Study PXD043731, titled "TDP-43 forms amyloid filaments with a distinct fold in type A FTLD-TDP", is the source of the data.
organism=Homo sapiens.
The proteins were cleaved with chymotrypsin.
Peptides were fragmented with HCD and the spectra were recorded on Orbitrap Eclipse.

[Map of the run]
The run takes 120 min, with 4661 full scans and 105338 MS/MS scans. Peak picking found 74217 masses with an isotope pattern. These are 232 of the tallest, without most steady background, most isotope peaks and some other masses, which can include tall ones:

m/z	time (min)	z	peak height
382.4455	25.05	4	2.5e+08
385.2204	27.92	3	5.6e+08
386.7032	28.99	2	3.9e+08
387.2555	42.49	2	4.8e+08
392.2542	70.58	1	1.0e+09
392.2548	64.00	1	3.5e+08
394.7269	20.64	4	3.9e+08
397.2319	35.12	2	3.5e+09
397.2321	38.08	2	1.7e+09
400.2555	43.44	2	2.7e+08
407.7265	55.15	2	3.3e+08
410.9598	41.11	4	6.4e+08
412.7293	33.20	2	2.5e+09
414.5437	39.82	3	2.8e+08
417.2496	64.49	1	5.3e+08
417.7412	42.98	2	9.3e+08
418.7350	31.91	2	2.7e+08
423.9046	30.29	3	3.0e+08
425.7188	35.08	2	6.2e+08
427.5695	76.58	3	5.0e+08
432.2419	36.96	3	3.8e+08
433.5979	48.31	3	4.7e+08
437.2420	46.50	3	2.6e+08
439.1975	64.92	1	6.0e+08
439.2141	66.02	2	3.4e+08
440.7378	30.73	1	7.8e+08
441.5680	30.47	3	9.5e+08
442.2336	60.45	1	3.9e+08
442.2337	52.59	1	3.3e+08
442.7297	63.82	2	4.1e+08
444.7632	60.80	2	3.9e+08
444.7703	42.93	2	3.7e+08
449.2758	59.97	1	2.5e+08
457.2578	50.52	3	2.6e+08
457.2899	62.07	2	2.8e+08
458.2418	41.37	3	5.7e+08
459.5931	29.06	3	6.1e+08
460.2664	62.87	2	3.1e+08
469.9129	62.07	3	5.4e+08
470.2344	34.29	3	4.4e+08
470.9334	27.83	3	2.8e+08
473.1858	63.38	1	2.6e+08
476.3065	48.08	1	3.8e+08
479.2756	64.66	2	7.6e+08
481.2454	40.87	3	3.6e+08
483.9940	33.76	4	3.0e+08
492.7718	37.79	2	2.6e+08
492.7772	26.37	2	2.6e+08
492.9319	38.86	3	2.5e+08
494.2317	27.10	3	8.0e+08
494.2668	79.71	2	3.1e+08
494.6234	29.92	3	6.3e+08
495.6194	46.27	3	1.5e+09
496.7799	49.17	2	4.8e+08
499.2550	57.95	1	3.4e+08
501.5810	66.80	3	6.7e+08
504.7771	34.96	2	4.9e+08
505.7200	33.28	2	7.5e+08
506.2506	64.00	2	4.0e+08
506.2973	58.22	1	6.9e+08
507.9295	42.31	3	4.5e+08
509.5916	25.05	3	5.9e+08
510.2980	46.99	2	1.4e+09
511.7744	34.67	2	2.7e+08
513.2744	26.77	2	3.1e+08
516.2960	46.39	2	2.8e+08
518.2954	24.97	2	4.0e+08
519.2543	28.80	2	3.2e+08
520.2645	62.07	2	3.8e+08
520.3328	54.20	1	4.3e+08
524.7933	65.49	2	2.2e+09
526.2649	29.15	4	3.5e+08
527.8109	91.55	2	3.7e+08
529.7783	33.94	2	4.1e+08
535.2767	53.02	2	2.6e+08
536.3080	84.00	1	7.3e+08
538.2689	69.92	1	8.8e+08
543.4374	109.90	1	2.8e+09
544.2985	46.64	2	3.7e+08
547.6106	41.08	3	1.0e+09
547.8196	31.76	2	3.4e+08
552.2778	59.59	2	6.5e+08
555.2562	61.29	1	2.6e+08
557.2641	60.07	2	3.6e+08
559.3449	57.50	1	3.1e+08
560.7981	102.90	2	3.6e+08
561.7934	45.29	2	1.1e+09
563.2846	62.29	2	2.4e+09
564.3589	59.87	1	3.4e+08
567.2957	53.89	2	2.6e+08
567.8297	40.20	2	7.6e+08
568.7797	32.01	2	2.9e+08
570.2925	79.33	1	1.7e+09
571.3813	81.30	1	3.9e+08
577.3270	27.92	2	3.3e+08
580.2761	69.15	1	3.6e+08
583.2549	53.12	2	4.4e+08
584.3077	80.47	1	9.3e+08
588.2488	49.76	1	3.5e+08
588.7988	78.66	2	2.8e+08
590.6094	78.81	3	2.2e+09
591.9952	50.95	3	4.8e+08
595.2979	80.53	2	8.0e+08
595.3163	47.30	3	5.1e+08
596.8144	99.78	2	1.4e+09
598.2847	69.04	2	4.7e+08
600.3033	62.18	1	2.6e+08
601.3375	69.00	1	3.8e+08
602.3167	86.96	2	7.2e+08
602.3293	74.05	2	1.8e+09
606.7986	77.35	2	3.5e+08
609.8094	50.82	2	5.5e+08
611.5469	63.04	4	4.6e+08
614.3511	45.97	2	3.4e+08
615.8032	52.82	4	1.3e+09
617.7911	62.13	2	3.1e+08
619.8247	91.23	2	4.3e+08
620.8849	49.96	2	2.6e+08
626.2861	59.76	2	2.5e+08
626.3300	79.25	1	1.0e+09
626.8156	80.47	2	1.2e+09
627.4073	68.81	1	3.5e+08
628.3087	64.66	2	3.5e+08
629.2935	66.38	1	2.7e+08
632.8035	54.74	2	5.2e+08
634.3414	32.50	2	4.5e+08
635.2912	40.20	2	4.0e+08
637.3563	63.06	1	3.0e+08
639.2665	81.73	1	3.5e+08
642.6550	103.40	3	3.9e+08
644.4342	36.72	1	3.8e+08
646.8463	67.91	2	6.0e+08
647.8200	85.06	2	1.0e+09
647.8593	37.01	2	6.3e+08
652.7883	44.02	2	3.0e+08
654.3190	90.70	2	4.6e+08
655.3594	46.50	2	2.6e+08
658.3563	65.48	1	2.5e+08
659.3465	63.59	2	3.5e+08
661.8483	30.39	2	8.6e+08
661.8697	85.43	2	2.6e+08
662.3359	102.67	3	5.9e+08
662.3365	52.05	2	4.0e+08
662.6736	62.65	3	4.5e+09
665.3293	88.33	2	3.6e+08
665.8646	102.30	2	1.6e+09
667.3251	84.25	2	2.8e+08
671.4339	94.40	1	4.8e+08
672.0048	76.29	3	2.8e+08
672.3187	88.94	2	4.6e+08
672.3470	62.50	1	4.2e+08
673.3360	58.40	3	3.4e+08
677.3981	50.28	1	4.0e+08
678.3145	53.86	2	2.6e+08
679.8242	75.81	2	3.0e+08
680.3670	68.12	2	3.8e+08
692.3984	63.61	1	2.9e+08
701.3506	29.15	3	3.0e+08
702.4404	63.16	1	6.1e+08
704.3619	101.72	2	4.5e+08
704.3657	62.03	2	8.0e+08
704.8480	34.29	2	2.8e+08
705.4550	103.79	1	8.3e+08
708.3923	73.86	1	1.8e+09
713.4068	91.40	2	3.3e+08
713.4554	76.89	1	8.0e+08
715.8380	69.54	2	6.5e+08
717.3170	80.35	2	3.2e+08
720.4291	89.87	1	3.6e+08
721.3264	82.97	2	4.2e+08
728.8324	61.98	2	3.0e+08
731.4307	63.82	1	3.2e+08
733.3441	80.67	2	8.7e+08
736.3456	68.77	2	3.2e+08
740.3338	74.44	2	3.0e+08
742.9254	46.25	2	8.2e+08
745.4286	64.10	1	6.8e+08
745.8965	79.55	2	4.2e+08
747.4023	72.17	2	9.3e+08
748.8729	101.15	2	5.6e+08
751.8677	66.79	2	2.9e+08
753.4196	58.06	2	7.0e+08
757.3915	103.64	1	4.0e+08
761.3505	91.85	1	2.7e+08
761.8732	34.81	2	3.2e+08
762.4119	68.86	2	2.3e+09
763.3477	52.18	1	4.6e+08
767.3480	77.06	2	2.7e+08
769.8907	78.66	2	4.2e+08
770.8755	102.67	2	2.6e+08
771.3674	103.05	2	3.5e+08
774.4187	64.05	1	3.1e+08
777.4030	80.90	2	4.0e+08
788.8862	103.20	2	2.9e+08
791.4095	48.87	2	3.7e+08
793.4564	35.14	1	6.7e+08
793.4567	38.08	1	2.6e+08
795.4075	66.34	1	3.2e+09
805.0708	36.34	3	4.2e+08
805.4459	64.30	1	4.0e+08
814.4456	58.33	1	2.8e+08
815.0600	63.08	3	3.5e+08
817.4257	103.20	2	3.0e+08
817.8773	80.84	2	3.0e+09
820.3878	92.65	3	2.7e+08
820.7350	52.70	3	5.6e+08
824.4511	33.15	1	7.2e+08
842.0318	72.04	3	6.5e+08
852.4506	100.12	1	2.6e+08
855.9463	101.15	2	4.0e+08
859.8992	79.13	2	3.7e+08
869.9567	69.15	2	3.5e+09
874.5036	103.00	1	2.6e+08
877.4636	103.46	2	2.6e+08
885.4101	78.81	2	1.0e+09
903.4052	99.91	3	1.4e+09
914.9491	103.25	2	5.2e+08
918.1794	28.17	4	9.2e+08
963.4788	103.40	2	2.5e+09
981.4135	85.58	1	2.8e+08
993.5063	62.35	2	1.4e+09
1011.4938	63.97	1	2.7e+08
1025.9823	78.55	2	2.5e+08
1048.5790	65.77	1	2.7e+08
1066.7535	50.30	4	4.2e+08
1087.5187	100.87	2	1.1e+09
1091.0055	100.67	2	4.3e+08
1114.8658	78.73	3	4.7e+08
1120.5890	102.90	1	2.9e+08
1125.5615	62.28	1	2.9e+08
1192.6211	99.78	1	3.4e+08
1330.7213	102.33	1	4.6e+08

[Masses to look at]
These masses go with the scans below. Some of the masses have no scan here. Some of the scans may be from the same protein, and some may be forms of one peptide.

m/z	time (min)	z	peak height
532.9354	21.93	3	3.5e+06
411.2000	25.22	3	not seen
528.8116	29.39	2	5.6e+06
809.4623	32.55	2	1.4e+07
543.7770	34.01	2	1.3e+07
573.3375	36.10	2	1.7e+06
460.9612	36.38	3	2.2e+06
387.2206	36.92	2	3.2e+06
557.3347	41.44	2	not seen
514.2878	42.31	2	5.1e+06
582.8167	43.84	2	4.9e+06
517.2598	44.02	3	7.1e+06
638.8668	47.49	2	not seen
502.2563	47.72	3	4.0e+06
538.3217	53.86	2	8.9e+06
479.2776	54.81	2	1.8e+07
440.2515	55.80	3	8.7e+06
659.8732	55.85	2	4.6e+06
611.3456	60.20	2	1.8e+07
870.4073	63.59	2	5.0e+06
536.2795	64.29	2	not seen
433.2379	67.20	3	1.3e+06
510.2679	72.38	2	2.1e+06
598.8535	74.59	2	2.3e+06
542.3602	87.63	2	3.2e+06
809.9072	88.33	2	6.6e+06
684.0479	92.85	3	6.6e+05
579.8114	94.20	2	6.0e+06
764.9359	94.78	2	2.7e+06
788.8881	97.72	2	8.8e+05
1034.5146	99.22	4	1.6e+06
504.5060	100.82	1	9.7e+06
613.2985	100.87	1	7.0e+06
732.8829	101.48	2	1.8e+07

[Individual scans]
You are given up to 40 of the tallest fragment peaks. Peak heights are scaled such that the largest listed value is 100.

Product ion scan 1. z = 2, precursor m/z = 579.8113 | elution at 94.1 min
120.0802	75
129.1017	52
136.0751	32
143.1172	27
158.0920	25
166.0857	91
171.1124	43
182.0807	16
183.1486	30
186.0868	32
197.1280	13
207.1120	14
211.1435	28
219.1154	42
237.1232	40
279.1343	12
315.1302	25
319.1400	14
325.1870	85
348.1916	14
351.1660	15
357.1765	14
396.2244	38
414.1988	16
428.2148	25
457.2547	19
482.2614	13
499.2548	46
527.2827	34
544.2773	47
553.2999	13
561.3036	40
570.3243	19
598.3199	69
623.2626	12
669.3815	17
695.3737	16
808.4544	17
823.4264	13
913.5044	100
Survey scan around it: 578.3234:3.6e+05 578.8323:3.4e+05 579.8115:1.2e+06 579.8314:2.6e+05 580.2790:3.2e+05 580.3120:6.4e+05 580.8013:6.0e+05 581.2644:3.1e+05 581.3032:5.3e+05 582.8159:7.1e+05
Assigned peaks: {"y1+ +F": 166.0857, "y2+ +A": 237.1232, "y3+ +N": 351.1660, "y5+ +PI": 561.3036, "b2+ +VA": 171.1124, "b5+ +AGD": 414.1988, "b6+ +L": 527.2827, "b7+ +A": 598.3199, "b8+ +P": 695.3737, "b9+ +I": 808.4544, "y5-NH3+": 544.2773, "a2+": 143.1172, "a7+": 570.3243, "int(NA-CO)": 158.0920, "int(PI-CO)": 183.1486, "int(NA)": 186.0868, "int(PI)": 211.1435, "int(AAGD)": 315.1302, "int(PIN)": 325.1870, "int(AGDL)": 357.1765, "int(APIN)": 396.2244, "imm. F": 120.0802}
ID: VAAGDLAPINAF
Reliability: very high, 99%
From: Ubiquitin-like modifier-activating enzyme 1 (UBA1, P22314)

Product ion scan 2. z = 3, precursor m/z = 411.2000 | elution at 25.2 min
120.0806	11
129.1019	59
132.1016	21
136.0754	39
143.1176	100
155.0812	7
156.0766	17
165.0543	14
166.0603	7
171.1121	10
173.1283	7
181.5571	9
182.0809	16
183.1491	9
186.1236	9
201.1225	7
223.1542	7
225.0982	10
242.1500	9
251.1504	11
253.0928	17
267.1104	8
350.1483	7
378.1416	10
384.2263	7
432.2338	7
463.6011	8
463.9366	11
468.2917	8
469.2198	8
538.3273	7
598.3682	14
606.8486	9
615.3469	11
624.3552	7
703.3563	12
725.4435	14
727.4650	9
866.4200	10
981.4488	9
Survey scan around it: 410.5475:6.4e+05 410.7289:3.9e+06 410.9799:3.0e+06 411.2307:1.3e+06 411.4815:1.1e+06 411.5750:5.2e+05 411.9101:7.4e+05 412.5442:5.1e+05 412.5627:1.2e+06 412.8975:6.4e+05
Assigned peaks: {"y1+ +Y": 182.0809, "y5+": 703.3563, "y6+ +Y": 866.4200, "y7+ +D": 981.4488, "b2+ +LH": 251.1504, "b7++": 469.2198, "a2+": 223.1542, "imm. Y": 136.0754}
ID: LHDYHRDLY
Reliability: very high, 99%
From: TBC1 domain family member 4 (TBC1D4, O60343) (or a close relative)

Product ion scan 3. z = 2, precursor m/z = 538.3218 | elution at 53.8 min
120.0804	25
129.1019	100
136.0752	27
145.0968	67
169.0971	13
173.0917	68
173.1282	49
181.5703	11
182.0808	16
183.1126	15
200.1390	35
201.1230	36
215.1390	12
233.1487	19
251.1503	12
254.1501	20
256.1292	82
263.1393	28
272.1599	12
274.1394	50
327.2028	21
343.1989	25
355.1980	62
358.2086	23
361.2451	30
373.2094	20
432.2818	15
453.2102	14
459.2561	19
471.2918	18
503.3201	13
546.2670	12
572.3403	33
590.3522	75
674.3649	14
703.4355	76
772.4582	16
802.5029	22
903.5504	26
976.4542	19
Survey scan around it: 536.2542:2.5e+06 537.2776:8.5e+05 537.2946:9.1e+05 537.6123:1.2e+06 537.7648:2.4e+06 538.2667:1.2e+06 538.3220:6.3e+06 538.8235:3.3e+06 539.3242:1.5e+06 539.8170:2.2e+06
Assigned peaks: {"y2+ +TL": 233.1487, "y3+ +K": 361.2451, "y4+ +A": 432.2818, "y5+ +A": 503.3201, "y6+ +S": 590.3522, "y7+ +I": 703.4355, "y8+ +V": 802.5029, "y9+ +T": 903.5504, "b2+ +TA": 173.0917, "b3+ +T": 274.1394, "b4+ +V": 373.2094, "y2-H2O+": 215.1390, "y6-H2O+": 572.3403, "b3-H2O+": 256.1292, "b4-H2O+": 355.1980, "a2+": 145.0968, "int(TV-CO)": 173.1282, "int(TV-H2O)": 183.1126, "int(AK)": 200.1390, "int(TV)": 201.1230, "int(ATV-H2O)": 254.1501, "int(ATV)": 272.1599, "int(ISAA)": 343.1989, "int(SAAK)": 358.2086}
ID: TATVISAAKTL
Reliability: very high, 99%
From: BCAS3 microtubule associated cell migration factor (BCAS3, Q9H6U6)

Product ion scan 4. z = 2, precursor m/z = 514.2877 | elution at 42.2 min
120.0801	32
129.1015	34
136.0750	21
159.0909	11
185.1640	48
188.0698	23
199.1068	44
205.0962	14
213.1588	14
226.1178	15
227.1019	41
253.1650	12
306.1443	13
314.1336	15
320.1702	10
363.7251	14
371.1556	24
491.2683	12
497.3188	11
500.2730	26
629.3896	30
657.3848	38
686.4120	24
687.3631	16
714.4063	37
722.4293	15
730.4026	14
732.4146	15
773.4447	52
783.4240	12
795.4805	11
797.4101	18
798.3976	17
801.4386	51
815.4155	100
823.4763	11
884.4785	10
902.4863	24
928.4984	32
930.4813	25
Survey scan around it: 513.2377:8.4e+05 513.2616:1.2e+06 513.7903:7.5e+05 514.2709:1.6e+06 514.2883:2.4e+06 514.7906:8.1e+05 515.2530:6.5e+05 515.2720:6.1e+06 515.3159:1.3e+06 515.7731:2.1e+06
Assigned peaks: {"y1+ +W": 205.0962, "y2+ +T": 306.1443, "y5+ +RPQ": 687.3631, "y6+ +Q": 815.4155, "y7+ +L": 928.4984, "b2+ +VL": 213.1588, "b4+ +QR": 497.3188, "b6+ +PQ": 722.4293, "b7+ +T": 823.4763, "y6-H2O+": 797.4101, "a2+": 185.1640, "a7+": 795.4805, "imm. W": 159.0909}
ID: VLQRPQTW
Reliability: very high, 99%
From: Ubiquitin-like modifier-activating enzyme 1 (UBA1, P22314)

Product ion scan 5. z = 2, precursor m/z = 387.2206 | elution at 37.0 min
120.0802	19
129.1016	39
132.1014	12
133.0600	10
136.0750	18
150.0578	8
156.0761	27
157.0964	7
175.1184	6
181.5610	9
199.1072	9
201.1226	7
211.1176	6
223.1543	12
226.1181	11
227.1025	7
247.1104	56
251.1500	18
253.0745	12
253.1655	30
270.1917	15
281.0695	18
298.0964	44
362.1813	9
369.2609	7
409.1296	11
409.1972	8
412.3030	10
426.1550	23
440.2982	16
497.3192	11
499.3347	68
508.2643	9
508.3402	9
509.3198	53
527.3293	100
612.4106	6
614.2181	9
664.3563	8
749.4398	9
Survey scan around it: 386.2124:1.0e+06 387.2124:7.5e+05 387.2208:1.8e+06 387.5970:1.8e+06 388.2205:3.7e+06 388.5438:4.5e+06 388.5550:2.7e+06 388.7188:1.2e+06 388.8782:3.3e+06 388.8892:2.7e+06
Assigned peaks: {"y1+ +M": 150.0578, "y2+ +P": 247.1104, "b2+ +LR": 270.1917, "b3+ +V": 369.2609, "b4+ +A": 440.2982, "b5+ +S": 527.3293, "b2-NH3+": 253.1655, "b5-H2O+": 509.3198, "a4+": 412.3030, "a5+": 499.3347}
ID: LRVASPM
Reliability: high, 95%
From: TBC1 domain family member 4 (TBC1D4, O60343)

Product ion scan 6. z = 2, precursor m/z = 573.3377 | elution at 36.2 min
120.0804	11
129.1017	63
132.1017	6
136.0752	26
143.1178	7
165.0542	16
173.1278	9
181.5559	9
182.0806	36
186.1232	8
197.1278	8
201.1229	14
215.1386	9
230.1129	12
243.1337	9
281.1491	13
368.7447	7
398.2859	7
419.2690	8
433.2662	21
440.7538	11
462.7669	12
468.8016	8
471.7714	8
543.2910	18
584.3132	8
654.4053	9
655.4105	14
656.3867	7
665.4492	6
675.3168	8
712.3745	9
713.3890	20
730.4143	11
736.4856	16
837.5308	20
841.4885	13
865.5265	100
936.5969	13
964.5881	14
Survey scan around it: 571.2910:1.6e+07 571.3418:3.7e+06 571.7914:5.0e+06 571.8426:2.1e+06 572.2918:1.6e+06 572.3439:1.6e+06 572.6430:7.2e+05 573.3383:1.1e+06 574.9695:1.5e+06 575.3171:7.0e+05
Assigned peaks: {"y1+ +Y": 182.0806, "y2+ +V": 281.1491, "b3+ +KLR": 398.2859, "b6+ +PVA": 665.4492, "b7+ +A": 736.4856, "b7++": 368.7447, "b8+ +E": 865.5265, "b8++": 433.2662, "b9+ +V": 964.5881, "a8+": 837.5308, "a9+": 936.5969, "imm. Y": 136.0752}
ID: KLRPVAAEVY
Reliability: very high, 99%
From: Lactotransferrin (LTF, P02788)

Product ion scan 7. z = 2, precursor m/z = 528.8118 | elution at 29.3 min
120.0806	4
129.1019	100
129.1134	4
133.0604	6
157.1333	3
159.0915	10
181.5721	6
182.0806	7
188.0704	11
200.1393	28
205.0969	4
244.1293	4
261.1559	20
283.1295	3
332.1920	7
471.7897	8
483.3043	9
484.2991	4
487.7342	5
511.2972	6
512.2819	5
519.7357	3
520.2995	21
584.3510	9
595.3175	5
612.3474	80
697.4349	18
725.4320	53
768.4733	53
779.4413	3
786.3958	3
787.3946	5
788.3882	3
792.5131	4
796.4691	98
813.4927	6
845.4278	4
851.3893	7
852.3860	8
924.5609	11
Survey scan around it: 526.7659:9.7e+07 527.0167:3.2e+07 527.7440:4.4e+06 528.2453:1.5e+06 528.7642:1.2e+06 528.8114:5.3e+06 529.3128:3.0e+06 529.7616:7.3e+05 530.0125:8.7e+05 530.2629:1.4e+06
Assigned peaks: {"y1+ +N": 133.0604, "y2+ +K": 261.1559, "y3+ +A": 332.1920, "b5+": 483.3043, "b6+ +E": 612.3474, "b7+ +I": 725.4320, "b8+ +A": 796.4691, "b9+ +K": 924.5609, "y2-NH3+": 244.1293, "b6-NH3+": 595.3175, "b8-NH3+": 779.4413, "a1+": 129.1134, "a6+": 584.3510, "a7+": 697.4349, "a8+": 768.4733, "p-NH3++": 520.2995, "int(AK)": 200.1393}
ID: RGLGVEIAKN
Reliability: very high, 98%
From: Ubiquitin-like modifier-activating enzyme 1 (UBA1, P22314)

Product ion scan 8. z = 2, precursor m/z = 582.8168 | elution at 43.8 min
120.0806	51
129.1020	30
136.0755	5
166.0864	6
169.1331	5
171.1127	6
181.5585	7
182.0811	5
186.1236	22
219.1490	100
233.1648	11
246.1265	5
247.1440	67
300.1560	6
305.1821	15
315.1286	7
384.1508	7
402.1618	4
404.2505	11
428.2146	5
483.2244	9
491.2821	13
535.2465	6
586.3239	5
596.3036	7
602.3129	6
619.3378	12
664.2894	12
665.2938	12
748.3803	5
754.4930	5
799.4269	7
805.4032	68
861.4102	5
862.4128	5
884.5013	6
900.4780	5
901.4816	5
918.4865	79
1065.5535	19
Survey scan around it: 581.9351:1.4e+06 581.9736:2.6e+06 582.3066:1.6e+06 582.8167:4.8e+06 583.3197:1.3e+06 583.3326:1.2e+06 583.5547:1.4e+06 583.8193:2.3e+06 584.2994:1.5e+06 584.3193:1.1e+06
Assigned peaks: {"y3+ +GKT": 305.1821, "y4+ +V": 404.2505, "y5+ +S": 491.2821, "y6+ +Q": 619.3378, "y7+ +E": 748.3803, "y8+ +G": 805.4032, "y9+ +L": 918.4865, "y10+ +F": 1065.5535, "b2+ +VF": 247.1440, "y6-NH3+": 602.3129, "y9-H2O+": 900.4780, "a2+": 219.1490, "int(LG)": 171.1127, "int(GK)": 186.1236, "int(LGE)": 300.1560, "int(GEQ)": 315.1286, "int(GEQS)": 402.1618, "int(LGEQ)": 428.2146, "imm. F": 120.0806, "y9-H2O+ iso1": 901.4816}
ID: VFLGEQSVGKT
Reliability: very high, 99%
From: Ras-related protein Rab-6A (RAB6A, P20340) (or a close relative)

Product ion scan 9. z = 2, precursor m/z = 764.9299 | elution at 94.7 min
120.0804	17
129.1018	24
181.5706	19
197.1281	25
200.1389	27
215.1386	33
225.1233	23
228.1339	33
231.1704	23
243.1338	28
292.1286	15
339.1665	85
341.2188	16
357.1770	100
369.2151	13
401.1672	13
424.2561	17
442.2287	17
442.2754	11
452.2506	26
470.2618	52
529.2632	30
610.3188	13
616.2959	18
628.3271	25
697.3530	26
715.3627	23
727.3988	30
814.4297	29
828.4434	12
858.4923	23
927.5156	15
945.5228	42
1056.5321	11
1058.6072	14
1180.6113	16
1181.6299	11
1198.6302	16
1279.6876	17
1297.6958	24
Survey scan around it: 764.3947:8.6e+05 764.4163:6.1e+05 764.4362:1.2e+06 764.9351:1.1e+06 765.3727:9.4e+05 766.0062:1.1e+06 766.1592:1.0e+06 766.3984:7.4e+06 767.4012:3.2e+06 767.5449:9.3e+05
Assigned peaks: {"y2+ +VL": 231.1704, "y8+": 858.4923, "y9+ +S": 945.5228, "y10+ +I": 1058.6072, "b2+ +EI": 243.1338, "b3+ +N": 357.1770, "b4+ +L": 470.2618, "b11+": 1198.6302, "b12+ +V": 1297.6958, "y9-H2O+": 927.5156, "b2-H2O+": 225.1233, "b3-H2O+": 339.1665, "b4-H2O+": 452.2506, "b11-H2O+": 1180.6113, "b12-H2O+": 1279.6876, "a2+": 215.1386, "int(IN-CO)": 200.1389, "int(IN)": 228.1339, "int(INL)": 341.2188, "int(SPDT)": 401.1672, "int(PDTK)": 442.2287, "int(PDTKS)": 529.2632, "int(PDTKSV)": 628.3271}
ID: EINLISPDTKSVVL with an M+1 precursor
Reliability: high, 90%
From: TBC1 domain family member 4 (TBC1D4, O60343)

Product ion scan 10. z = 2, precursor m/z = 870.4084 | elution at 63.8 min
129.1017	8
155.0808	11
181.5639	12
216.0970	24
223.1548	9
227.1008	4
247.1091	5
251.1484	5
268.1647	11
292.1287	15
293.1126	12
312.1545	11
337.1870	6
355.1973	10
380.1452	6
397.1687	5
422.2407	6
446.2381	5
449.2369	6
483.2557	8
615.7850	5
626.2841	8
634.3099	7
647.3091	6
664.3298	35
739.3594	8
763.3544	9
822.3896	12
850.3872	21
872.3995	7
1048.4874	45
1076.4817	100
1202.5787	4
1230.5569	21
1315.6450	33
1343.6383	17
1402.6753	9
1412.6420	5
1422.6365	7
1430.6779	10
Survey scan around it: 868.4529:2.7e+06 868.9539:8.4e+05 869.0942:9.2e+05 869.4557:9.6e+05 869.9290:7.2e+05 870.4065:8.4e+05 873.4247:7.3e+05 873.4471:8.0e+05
Assigned peaks: {"y3+ +SQY": 397.1687, "y6+ +PGL": 664.3298, "y12+": 1422.6365, "b5+": 634.3099, "b6+ +E": 763.3544, "b7+ +S": 850.3872, "b9+ +PE": 1076.4817, "b11+ +PG": 1230.5569, "b11++": 615.7850, "b12+ +L": 1343.6383, "b13+ +S": 1430.6779, "y2-H2O+": 292.1287, "y2-NH3+": 293.1126, "y3-NH3+": 380.1452, "y6-NH3+": 647.3091, "a7+": 822.3896, "a9+": 1048.4874, "a12+": 1315.6450, "a13+": 1402.6753, "int(PG)": 155.0808, "int(SQ)": 216.0970, "int(PE)": 227.1008, "int(PGL)": 268.1647, "int(PGLS)": 355.1973, "int(PGLSQ)": 483.2557}
ID: GFIC[+57.0215]RESPEPGLSQY
Reliability: very high, 99%
From: TBC1 domain family member 4 (TBC1D4, O60343)

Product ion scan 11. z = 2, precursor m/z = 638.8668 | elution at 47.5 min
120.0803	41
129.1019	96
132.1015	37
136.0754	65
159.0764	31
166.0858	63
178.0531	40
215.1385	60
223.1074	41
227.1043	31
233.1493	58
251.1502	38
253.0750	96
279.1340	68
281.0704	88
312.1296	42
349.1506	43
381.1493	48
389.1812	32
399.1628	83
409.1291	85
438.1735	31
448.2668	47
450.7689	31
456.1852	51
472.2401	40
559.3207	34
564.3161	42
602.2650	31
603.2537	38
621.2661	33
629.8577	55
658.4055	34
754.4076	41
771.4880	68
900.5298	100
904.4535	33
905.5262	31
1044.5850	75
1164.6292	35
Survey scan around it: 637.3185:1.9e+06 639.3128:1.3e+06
Assigned peaks: {"y1+ +L": 132.1015, "y2+ +T": 233.1493, "b3+ +YRK": 448.2668, "b5+ +PL": 658.4055, "b6+ +L": 771.4880, "b7+ +E": 900.5298, "b7++": 450.7689, "b9+ +SG": 1044.5850, "y2-H2O+": 215.1385, "b10-H2O++": 564.3161, "p-H2O++": 629.8577, "imm. Y": 136.0754}
ID: YRKPLLESGTL
Reliability: very high, 99%
From: Ubiquitin-like modifier-activating enzyme 1 (UBA1, P22314)

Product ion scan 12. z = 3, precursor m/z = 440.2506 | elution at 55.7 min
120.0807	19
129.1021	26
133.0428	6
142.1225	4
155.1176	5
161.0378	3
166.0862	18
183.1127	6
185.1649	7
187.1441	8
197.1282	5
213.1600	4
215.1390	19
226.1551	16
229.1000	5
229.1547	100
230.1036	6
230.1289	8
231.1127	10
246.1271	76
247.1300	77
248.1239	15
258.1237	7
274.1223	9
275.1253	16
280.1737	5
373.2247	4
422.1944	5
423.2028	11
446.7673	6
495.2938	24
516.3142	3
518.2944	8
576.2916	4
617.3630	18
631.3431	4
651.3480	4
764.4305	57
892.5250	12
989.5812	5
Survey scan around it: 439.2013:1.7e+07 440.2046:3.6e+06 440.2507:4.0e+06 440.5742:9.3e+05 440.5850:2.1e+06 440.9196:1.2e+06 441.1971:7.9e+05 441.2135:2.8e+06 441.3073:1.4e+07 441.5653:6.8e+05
Assigned peaks: {"y4+": 518.2944, "y5+ +V": 617.3630, "y6+ +F": 764.4305, "y7+ +K": 892.5250, "y7++": 446.7673, "y8+ +P": 989.5812, "y8++": 495.2938, "b2+ +LT": 215.1390, "b2-H2O+": 197.1282, "a2+": 187.1441, "int(PKF)": 373.2247, "imm. F": 120.0807}
ID: LTDPKFVERTL
Reliability: very high, 99%
From: Ubiquitin-like modifier-activating enzyme 1 (UBA1, P22314)

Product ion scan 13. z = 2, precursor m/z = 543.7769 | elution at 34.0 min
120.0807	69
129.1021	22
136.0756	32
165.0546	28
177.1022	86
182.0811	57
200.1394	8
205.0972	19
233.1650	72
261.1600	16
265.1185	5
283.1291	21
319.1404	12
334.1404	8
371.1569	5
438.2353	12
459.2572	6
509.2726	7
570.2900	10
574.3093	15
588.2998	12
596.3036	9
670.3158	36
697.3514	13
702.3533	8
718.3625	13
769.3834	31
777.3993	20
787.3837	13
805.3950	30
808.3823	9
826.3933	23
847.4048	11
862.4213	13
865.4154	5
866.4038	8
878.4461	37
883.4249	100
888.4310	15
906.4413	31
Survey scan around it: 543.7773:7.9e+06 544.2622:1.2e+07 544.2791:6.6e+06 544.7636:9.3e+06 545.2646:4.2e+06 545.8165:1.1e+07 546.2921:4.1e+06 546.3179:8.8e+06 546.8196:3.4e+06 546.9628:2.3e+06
Assigned peaks: {"y1+ +Y": 182.0811, "y4+ +KAG": 438.2353, "y5+ +A": 509.2726, "y6+ +S": 596.3036, "y7+ +T": 697.3514, "y8+ +E": 826.3933, "b2+ +FI": 261.1600, "y8-H2O+": 808.3823, "a2+": 233.1650, "imm. F": 120.0807, "imm. Y": 136.0756}
ID: FIETSAKAGY
Reliability: very high, 99%
From: Ras-related protein Rab-6A (RAB6A, P20340)

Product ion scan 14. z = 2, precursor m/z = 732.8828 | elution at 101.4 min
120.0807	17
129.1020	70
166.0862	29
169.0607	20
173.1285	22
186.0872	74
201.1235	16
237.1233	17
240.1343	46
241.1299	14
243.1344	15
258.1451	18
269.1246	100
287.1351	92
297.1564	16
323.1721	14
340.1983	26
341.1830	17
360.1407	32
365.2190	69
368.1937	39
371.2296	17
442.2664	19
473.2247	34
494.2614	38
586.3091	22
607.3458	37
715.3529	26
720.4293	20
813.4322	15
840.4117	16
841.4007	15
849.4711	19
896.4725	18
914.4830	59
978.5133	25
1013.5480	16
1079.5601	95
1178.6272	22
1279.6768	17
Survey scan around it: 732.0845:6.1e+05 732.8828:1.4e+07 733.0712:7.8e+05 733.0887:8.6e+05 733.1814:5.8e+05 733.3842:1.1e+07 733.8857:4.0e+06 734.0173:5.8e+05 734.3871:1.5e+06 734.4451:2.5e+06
Assigned peaks: {"y1+ +F": 166.0862, "y2+ +A": 237.1233, "y3+ +K": 365.2190, "y4+ +E": 494.2614, "y5+ +L": 607.3458, "y6+ +I": 720.4293, "y7+ +E": 849.4711, "y8+ +E": 978.5133, "y9+ +T": 1079.5601, "y10+ +V": 1178.6272, "y11+ +T": 1279.6768, "b2+ +AN": 186.0872, "b3+ +T": 287.1351, "b2-NH3+": 169.0607, "b3-H2O+": 269.1246, "b4-H2O+": 368.1937, "b8-H2O+": 840.4117, "b8-NH3+": 841.4007, "int(TV-CO)": 173.1285, "int(TV)": 201.1235, "int(EK-H2O)": 240.1343, "int(EI)": 243.1344, "int(EK)": 258.1451, "int(TEE)": 360.1407, "int(LEK)": 371.2296, "int(LEKA)": 442.2664, "int(TEEI)": 473.2247, "imm. F": 120.0807}
ID: ANTVTEEILEKAF
Reliability: very high, 99%
From: Heterogeneous nuclear ribonucleoprotein Q (SYNCRIP, O60506)

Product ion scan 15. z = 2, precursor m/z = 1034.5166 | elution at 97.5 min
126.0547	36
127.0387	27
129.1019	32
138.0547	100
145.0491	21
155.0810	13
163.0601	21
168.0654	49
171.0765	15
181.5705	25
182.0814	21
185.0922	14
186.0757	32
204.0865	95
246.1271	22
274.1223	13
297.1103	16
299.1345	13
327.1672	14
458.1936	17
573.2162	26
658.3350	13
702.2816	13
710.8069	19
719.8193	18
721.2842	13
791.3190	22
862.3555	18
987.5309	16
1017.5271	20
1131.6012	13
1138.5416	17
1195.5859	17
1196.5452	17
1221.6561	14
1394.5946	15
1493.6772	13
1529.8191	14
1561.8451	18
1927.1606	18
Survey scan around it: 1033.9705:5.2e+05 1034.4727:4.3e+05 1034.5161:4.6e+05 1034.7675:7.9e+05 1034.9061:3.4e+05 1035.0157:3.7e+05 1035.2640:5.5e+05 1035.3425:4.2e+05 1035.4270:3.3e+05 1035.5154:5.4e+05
Assigned peaks: nothing assigned
ID: unassigned

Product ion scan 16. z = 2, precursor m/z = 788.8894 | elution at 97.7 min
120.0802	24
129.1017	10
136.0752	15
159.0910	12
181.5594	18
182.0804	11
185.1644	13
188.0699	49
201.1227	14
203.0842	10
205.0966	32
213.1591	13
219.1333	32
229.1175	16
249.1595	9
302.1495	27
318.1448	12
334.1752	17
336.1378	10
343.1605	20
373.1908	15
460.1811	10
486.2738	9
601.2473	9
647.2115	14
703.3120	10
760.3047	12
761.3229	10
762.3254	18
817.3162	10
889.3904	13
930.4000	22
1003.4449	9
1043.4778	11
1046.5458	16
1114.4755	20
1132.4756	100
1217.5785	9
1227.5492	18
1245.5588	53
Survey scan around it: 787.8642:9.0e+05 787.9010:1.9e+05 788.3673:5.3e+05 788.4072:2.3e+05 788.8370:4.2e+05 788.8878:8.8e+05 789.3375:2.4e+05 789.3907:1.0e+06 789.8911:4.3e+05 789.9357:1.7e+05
Assigned peaks: {"y2+ +VT": 219.1333, "b2+ +AM": 203.0842, "b4+ +IG": 373.1908, "b5+ +L": 486.2738, "b9+": 889.3904, "b12+ +GGE": 1132.4756, "b13+ +I": 1245.5588, "y2-H2O+": 201.1227, "b13-H2O+": 1227.5492}
ID: AMIGLGC[+57.0215]GEGGEIIVT
Reliability: very high, 99%
From: Ubiquitin-like modifier-activating enzyme 1 (UBA1, P22314)

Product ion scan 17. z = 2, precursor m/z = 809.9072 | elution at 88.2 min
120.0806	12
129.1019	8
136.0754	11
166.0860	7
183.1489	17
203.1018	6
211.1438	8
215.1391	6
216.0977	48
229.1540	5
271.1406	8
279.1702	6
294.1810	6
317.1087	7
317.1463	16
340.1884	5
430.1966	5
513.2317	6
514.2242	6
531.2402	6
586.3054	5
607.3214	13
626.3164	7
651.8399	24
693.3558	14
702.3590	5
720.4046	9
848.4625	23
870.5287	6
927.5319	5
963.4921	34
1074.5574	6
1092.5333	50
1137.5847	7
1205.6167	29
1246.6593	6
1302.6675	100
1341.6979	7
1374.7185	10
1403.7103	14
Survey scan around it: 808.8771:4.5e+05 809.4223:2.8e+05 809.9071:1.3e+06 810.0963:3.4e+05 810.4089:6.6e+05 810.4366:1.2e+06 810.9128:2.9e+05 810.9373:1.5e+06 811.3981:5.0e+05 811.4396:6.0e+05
Assigned peaks: {"y1+ +F": 166.0860, "y5+": 607.3214, "y6+ +L": 720.4046, "y7+ +Q": 848.4625, "y8+ +D": 963.4921, "y9+ +E": 1092.5333, "y10+ +L": 1205.6167, "y11+ +P": 1302.6675, "y11++": 651.8399, "y12+ +T": 1403.7103, "y12++": 702.3590, "b2+ +TN": 216.0977, "b3+ +T": 317.1463, "y12-H2O++": 693.3558, "int(PL-CO)": 183.1489, "int(PL)": 211.1438, "int(PLE)": 340.1884, "imm. F": 120.0806}
ID: TNTPLEDQLRVGEF
Reliability: very high, 99%
From: Ubiquitin-like modifier-activating enzyme 1 (UBA1, P22314)

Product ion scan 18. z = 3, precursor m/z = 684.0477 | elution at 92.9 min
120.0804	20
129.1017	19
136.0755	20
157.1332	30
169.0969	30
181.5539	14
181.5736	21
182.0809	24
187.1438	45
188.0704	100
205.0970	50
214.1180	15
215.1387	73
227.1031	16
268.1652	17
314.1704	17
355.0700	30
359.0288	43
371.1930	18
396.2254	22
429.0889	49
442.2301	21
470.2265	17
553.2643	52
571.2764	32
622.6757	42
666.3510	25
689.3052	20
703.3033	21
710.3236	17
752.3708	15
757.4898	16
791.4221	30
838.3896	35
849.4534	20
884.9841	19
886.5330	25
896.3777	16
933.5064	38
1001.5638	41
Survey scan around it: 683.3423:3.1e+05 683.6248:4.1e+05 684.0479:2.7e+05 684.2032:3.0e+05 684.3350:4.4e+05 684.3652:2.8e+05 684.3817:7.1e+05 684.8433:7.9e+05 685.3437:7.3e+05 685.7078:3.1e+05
Assigned peaks: {"y6+": 757.4898, "y7+ +E": 886.5330, "y8+ +D": 1001.5638, "y14++": 849.4534, "y15++ +A": 884.9841, "y16++ +P": 933.5064, "y16+++": 622.6757, "y13-NH3++": 791.4221, "a2+": 157.1332}
ID: ALPAVQQNNLDEDLIRKL
Reliability: high, 90%
From: Ubiquitin-like modifier-activating enzyme 1 (UBA1, P22314)

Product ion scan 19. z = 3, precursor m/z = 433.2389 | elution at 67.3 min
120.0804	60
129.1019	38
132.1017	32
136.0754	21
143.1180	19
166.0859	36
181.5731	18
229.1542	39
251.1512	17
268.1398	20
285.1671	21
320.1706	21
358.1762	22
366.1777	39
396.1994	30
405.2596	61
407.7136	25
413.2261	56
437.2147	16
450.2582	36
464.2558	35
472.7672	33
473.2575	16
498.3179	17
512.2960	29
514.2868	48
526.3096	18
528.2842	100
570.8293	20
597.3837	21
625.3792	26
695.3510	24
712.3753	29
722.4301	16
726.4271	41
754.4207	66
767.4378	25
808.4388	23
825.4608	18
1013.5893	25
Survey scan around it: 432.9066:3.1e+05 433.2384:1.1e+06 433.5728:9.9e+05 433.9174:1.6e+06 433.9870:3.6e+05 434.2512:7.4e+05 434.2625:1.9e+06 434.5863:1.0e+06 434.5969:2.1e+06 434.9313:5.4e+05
Assigned peaks: {"y1+ +F": 166.0859, "b2+ +QR": 285.1671, "b3+ +Q": 413.2261, "b4+ +I": 526.3096, "b6+ +AD": 712.3753, "b7+ +I": 825.4608, "b2-NH3+": 268.1398, "b3-NH3+": 396.1994, "b6-NH3+": 695.3510, "b7-NH3+": 808.4388, "a4+": 498.3179, "int(DIH)": 366.1777, "int(ADIH)": 437.2147, "imm. F": 120.0804}
ID: QRQIADIHVAF
Reliability: very high, 99%
From: Nesprin-1 (SYNE1, Q8NF91)

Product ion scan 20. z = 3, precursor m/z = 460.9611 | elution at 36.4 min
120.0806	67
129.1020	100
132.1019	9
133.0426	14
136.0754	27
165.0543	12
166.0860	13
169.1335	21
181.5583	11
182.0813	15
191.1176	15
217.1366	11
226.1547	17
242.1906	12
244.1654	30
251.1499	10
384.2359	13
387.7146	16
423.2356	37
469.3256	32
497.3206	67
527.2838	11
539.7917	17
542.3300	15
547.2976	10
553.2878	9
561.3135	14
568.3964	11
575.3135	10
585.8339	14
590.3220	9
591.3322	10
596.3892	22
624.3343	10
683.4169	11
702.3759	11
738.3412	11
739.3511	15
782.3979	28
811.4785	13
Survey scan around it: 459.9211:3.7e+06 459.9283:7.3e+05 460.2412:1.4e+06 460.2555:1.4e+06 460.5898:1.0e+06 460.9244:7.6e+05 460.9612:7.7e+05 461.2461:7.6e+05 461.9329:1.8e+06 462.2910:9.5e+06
Assigned peaks: {"y2+ +PK": 244.1654, "b4+": 384.2359, "b5+ +I": 497.3206, "b6+ +V": 596.3892, "b7+ +S": 683.4169, "b8+ +Q": 811.4785, "y1-H2O+": 129.1020, "y2-H2O+": 226.1547, "a5+": 469.3256, "a6+": 568.3964}
ID: IRGGIVSQVKVPK
Reliability: very high, 99%
From: Ubiquitin-like modifier-activating enzyme 1 (UBA1, P22314)

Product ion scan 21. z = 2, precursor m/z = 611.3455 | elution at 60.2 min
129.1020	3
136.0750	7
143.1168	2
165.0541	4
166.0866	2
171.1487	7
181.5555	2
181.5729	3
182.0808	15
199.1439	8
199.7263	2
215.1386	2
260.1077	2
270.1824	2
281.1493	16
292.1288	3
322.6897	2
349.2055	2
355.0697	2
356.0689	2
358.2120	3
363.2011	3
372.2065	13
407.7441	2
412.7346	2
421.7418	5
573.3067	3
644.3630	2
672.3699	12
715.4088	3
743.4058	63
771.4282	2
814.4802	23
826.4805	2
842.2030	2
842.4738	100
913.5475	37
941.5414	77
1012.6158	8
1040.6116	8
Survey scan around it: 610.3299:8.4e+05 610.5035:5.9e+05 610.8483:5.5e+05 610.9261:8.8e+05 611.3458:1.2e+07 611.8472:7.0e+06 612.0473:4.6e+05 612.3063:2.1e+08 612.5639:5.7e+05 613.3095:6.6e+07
Assigned peaks: {"y1+ +Y": 182.0808, "y2+ +V": 281.1493, "b5+": 573.3067, "b6+ +V": 672.3699, "b7+ +A": 743.4058, "b7++": 372.2065, "b8+ +V": 842.4738, "b8++": 421.7418, "b9+ +V": 941.5414, "b10+ +V": 1040.6116, "b7-H2O++": 363.2011, "b8-H2O++": 412.7346, "a7+": 715.4088, "a8+": 814.4802, "a9+": 913.5475, "a10+": 1012.6158, "int(VV-CO)": 171.1487, "int(VV)": 199.1439, "int(VAV)": 270.1824, "imm. Y": 136.0750}
ID: IRDSTVAVVVY
Reliability: high, 95%
From: Ras-related protein Rab-6A (RAB6A, P20340) (or a close relative)

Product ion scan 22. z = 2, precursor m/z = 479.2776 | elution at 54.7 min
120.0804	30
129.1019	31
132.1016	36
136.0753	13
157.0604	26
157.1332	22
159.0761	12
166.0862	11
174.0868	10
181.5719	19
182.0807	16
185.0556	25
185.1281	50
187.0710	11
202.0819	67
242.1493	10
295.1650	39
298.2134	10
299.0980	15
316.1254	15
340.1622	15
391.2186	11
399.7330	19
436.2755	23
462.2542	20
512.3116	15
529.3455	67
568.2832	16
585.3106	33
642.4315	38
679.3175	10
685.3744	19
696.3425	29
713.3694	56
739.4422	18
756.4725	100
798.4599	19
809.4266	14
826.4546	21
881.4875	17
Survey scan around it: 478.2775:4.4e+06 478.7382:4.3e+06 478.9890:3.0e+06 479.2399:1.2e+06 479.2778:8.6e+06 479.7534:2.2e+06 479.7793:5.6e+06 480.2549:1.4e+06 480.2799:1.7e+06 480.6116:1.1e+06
Assigned peaks: {"y1+ +L": 132.1016, "y4+ +RQL": 529.3455, "y5+ +I": 642.4315, "y6+ +N": 756.4725, "b2+ +SN": 202.0819, "b3+ +N": 316.1254, "b5+ +IR": 585.3106, "b6+ +Q": 713.3694, "b7+ +L": 826.4546, "y6-NH3+": 739.4422, "b2-NH3+": 185.0556, "b3-NH3+": 299.0980, "b5-NH3+": 568.2832, "b6-NH3+": 696.3425, "b7-NH3+": 809.4266, "a2+": 174.0868, "a6+": 685.3744, "a7+": 798.4599, "int(QL)": 242.1493}
ID: SNNIRQLL
Reliability: very high, 99%
From: Ubiquitin-like modifier-activating enzyme 1 (UBA1, P22314)

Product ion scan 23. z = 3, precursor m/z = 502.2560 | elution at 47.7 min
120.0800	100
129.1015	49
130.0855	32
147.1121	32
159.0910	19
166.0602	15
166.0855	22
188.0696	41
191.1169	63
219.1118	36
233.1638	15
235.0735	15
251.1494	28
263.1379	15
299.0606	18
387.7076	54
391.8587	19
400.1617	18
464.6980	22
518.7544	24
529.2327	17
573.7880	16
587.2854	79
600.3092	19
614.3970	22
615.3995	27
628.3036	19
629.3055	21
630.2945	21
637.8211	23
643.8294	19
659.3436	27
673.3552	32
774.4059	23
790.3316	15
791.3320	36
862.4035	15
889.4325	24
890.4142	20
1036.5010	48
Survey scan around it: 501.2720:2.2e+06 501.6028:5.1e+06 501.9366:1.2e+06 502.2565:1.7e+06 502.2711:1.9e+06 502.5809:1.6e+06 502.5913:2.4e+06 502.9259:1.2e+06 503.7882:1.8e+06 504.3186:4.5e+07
Assigned peaks: {"y1+ +K": 147.1121, "y7+": 774.4059, "y7++": 387.7076, "y8+ +D": 889.4325, "y9+ +F": 1036.5010, "y9++": 518.7544, "y10++ +H": 587.2854, "y10+++": 391.8587, "y11++ +I": 643.8294, "b2+ +AF": 219.1118, "b11++": 630.2945, "y1-H2O+": 129.1015, "y1-NH3+": 130.0855, "a2+": 191.1169, "int(IH)": 251.1494, "int(HFD)": 400.1617, "imm. F": 120.0800}
ID: AFIHFDERDGAVK
Reliability: very high, 99%
From: Heterogeneous nuclear ribonucleoprotein Q (SYNCRIP, O60506)

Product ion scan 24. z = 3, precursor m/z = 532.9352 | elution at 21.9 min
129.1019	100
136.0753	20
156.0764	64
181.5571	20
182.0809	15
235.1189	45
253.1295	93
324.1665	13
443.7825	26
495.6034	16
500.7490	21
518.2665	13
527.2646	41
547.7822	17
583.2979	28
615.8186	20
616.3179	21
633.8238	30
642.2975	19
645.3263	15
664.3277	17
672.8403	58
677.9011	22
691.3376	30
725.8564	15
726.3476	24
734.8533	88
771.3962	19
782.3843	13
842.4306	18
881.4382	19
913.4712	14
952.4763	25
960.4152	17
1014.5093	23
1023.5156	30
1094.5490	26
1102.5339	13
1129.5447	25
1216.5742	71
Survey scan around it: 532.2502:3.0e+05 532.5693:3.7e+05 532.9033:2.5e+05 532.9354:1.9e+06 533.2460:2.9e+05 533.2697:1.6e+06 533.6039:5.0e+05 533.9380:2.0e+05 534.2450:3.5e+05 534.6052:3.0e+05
Assigned peaks: {"y1+ +H": 156.0764, "y2+ +P": 253.1295, "y6+": 782.3843, "y7+ +V": 881.4382, "y8+ +A": 952.4763, "y9+ +A": 1023.5156, "y10+ +A": 1094.5490, "y10++": 547.7822, "y11++ +A": 583.2979, "y12++ +T": 633.8238, "y13++ +D": 691.3376, "y14++ +S": 734.8533, "b7+": 645.3263, "b12++": 615.8186, "b13++ +N": 672.8403, "y2-H2O+": 235.1189, "y14-H2O++": 725.8564, "y14-NH3++": 726.3476, "b13-NH3++": 664.3277, "p-NH3+++": 527.2646, "b12++ iso1": 616.3179}
ID: KSDTAAAAVRQMNPH
Reliability: very high, 99%
From: Ubiquitin-like modifier-activating enzyme 1 (UBA1, P22314)

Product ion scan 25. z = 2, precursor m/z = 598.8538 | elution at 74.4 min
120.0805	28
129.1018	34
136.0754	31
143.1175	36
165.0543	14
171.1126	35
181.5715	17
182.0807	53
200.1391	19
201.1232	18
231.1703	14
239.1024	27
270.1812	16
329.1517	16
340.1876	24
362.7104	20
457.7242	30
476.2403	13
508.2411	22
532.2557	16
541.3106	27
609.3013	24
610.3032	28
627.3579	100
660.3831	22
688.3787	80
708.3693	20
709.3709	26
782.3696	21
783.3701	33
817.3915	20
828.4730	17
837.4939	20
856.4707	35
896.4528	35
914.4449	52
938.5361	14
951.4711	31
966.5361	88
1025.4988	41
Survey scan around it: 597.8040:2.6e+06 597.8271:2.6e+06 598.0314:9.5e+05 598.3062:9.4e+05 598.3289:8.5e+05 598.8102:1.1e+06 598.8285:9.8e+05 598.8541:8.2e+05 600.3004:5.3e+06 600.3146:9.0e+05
Assigned peaks: {"y2+ +VL": 231.1703, "y8+": 856.4707, "b6+": 627.3579, "b7++ +P": 362.7104, "b8+ +L": 837.4939, "b9+ +E": 966.5361, "a9+": 938.5361, "int(PLE)": 340.1876}
ID: RLAGTQPLEVL
Reliability: very high, 98%
From: Ubiquitin-like modifier-activating enzyme 1 (UBA1, P22314)

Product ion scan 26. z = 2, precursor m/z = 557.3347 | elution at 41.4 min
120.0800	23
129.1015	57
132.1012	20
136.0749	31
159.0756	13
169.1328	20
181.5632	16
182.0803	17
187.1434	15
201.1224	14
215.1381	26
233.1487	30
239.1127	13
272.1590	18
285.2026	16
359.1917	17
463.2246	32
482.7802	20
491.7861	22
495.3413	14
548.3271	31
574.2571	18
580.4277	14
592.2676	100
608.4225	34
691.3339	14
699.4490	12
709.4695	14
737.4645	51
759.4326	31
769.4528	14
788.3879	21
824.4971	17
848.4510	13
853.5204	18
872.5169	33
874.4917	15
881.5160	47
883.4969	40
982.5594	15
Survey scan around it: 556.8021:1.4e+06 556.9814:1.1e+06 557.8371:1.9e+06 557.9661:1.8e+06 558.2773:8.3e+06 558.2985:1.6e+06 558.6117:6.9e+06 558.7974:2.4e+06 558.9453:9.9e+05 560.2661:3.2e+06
Relative to scan 11, this peptide measures about 163.06 Da lighter. Recurring here: that scan's y1+ and y2+. Shifted by that mass: that scan's b3+ to 285.2026 (b2+ here), b5+ to 495.3413 (b4+ here), b6+ to 608.4225 (b5+ here), b7+ to 737.4645 (b6+ here), b9+ to 881.5160 (b8+ here).
Assigned peaks: {"y1+ +L": 132.1012, "y2+ +T": 233.1487, "b2+ +RK": 285.2026, "b4+ +PL": 495.3413, "b5+ +L": 608.4225, "b6+ +E": 737.4645, "b7+ +S": 824.4971, "b8+ +G": 881.5160, "b9+ +T": 982.5594, "b9++": 491.7861, "y2-H2O+": 215.1381, "y3-H2O+": 272.1590, "y4-H2O+": 359.1917, "b9-H2O++": 482.7802, "a5+": 580.4277, "a6+": 709.4695, "a8+": 853.5204, "p-H2O++": 548.3271}
ID: RKPLLESGTL
Reliability: very high, 99%
From: Ubiquitin-like modifier-activating enzyme 1 (UBA1, P22314)

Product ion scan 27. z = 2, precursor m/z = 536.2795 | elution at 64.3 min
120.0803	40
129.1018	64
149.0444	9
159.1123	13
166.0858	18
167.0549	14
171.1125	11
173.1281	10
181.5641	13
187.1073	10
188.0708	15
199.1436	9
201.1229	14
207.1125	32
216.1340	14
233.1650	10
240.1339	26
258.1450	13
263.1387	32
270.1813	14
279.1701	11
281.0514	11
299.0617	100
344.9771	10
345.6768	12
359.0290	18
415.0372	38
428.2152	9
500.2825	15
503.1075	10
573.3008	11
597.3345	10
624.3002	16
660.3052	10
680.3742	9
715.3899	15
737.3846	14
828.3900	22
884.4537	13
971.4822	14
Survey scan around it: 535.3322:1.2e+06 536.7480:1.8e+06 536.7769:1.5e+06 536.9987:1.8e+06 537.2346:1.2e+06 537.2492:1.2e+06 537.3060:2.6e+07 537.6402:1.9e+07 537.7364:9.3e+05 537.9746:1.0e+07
Assigned peaks: {"y1+ +F": 166.0858, "y5+": 624.3002, "y6+ +I": 737.3846, "y7+ +F": 884.4537, "y8+ +S": 971.4822, "b2+ +VS": 187.1073, "a2+": 159.1123, "imm. F": 120.0803}
ID: VSFIENSKF with an M+1 precursor
Reliability: high, 95%
From: Nesprin-1 (SYNE1, Q8NF91)

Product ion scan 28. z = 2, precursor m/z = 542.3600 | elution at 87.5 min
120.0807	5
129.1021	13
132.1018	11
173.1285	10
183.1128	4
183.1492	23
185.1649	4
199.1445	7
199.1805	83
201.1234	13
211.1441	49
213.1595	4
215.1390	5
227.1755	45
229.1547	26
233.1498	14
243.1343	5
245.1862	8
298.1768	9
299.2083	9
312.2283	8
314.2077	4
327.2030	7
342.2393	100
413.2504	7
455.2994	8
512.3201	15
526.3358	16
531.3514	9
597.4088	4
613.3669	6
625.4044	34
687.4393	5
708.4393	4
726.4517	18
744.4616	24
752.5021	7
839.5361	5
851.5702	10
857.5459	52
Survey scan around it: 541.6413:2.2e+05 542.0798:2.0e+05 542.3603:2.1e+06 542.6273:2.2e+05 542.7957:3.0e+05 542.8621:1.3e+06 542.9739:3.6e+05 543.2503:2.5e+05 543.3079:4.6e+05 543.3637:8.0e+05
Assigned peaks: {"y1+ +L": 132.1018, "y2+ +T": 233.1498, "y5+ +KAV": 531.3514, "y7+ +GV": 687.4393, "y8+ +G": 744.4616, "y9+ +L": 857.5459, "b2+ +II": 227.1755, "b8+": 752.5021, "b9+ +V": 851.5702, "y2-H2O+": 215.1390, "y3-H2O+": 314.2077, "y8-H2O+": 726.4517, "y9-H2O+": 839.5361, "a2+": 199.1805, "int(VT-CO)": 173.1285, "int(VT-H2O)": 183.1128, "int(VT)": 201.1234, "int(VKA)": 299.2083, "int(LGGV)": 327.2030}
ID: IILGGVKAVTL
Reliability: very high, 99%
From: Ubiquitin-like modifier-activating enzyme 1 (UBA1, P22314)

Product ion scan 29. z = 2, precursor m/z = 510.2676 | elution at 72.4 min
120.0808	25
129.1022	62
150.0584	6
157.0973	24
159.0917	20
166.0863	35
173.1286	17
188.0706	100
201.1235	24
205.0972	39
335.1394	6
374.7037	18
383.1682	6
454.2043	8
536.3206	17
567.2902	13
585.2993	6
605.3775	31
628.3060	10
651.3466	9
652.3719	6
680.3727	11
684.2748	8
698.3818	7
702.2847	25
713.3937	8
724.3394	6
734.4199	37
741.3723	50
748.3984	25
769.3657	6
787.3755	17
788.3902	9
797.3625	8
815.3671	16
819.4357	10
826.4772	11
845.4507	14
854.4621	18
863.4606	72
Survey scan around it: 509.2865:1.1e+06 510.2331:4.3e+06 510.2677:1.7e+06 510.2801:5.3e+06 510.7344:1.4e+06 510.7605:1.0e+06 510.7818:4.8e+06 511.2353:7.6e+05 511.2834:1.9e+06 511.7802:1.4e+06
Assigned peaks: {"y1+ +F": 166.0863, "y4+ +TRL": 536.3206, "y5+ +D": 651.3466, "y6+ +P": 748.3984, "y6++": 374.7037, "b6+": 741.3723, "b6-NH3+": 724.3394, "imm. F": 120.0808}
ID: RDPDTRLF
Reliability: high, 90%

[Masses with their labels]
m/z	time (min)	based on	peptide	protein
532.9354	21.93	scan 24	KSDTAAAAVRQMNPH	UBA1
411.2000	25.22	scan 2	LHDYHRDLY	TBC1D4 (or a close relative)
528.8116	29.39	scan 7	RGLGVEIAKN	UBA1
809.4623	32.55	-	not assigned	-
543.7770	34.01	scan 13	FIETSAKAGY	RAB6A
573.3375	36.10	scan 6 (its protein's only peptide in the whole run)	KLRPVAAEVY	LTF (rests on one peptide)
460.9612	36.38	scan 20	IRGGIVSQVKVPK	UBA1
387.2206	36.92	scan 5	LRVASPM	TBC1D4
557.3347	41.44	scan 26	RKPLLESGTL	UBA1
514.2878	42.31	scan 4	VLQRPQTW	UBA1
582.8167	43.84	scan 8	VFLGEQSVGKT	RAB6A (or a close relative)
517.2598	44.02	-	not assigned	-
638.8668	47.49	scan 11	YRKPLLESGTL	UBA1
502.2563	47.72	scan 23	AFIHFDERDGAVK	SYNCRIP
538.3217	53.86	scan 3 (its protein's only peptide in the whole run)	TATVISAAKTL	BCAS3 (rests on one peptide)
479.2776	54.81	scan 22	SNNIRQLL	UBA1
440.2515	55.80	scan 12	LTDPKFVERTL	UBA1
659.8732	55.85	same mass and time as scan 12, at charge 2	LTDPKFVERTL	UBA1
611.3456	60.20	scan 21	IRDSTVAVVVY	RAB6A (or a close relative)
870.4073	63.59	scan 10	GFIC[+57.0215]RESPEPGLSQY	TBC1D4
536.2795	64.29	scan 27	VSFIENSKF with an M+1 precursor	SYNE1
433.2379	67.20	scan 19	QRQIADIHVAF	SYNE1
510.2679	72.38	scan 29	RDPDTRLF	-
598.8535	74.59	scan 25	RLAGTQPLEVL	UBA1
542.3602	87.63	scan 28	IILGGVKAVTL	UBA1
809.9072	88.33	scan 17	TNTPLEDQLRVGEF	UBA1
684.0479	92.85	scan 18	ALPAVQQNNLDEDLIRKL	UBA1
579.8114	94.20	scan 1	VAAGDLAPINAF	UBA1
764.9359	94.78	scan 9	EINLISPDTKSVVL with an M+1 precursor	TBC1D4
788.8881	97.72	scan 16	AMIGLGC[+57.0215]GEGGEIIVT	UBA1
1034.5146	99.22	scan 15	not assigned	-
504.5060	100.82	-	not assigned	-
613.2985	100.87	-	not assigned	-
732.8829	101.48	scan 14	ANTVTEEILEKAF	SYNCRIP

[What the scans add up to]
- Scans 1, 4, 7, 11, 12, 16, 17, 18, 20, 22, 24, 25, 26 and 28: 14 peptides of Ubiquitin-like modifier-activating enzyme 1 (UBA1, P22314). These scans cover residues 81-101, 165-178, 287-299, 369-386, 389-400, 488-503, 528-542, 591-601, 667-688, 696-703 and 719-726 of its 1058 residues.
- Scans 2, 5, 9 and 10: 4 peptides of TBC1 domain family member 4 (TBC1D4, O60343). These scans cover residues 365-378, 399-413, 778-784 and 1062-1070 of its 1298 residues. 1 of the peptides could also come from a close relative.
- Scans 8, 13 and 21: 3 peptides of Ras-related protein Rab-6A (RAB6A, P20340). These scans cover residues 17-27, 83-93 and 152-161 of its 208 residues. 2 of the peptides could also come from a close relative.
- Scans 14 and 23: 2 peptides of Heterogeneous nuclear ribonucleoprotein Q (SYNCRIP, O60506). These scans cover residues 346-358 and 374-386 of its 623 residues.
- Scans 19 and 27: 2 peptides of Nesprin-1 (SYNE1, Q8NF91). These scans cover residues 544-552 and 898-908 of its 8797 residues.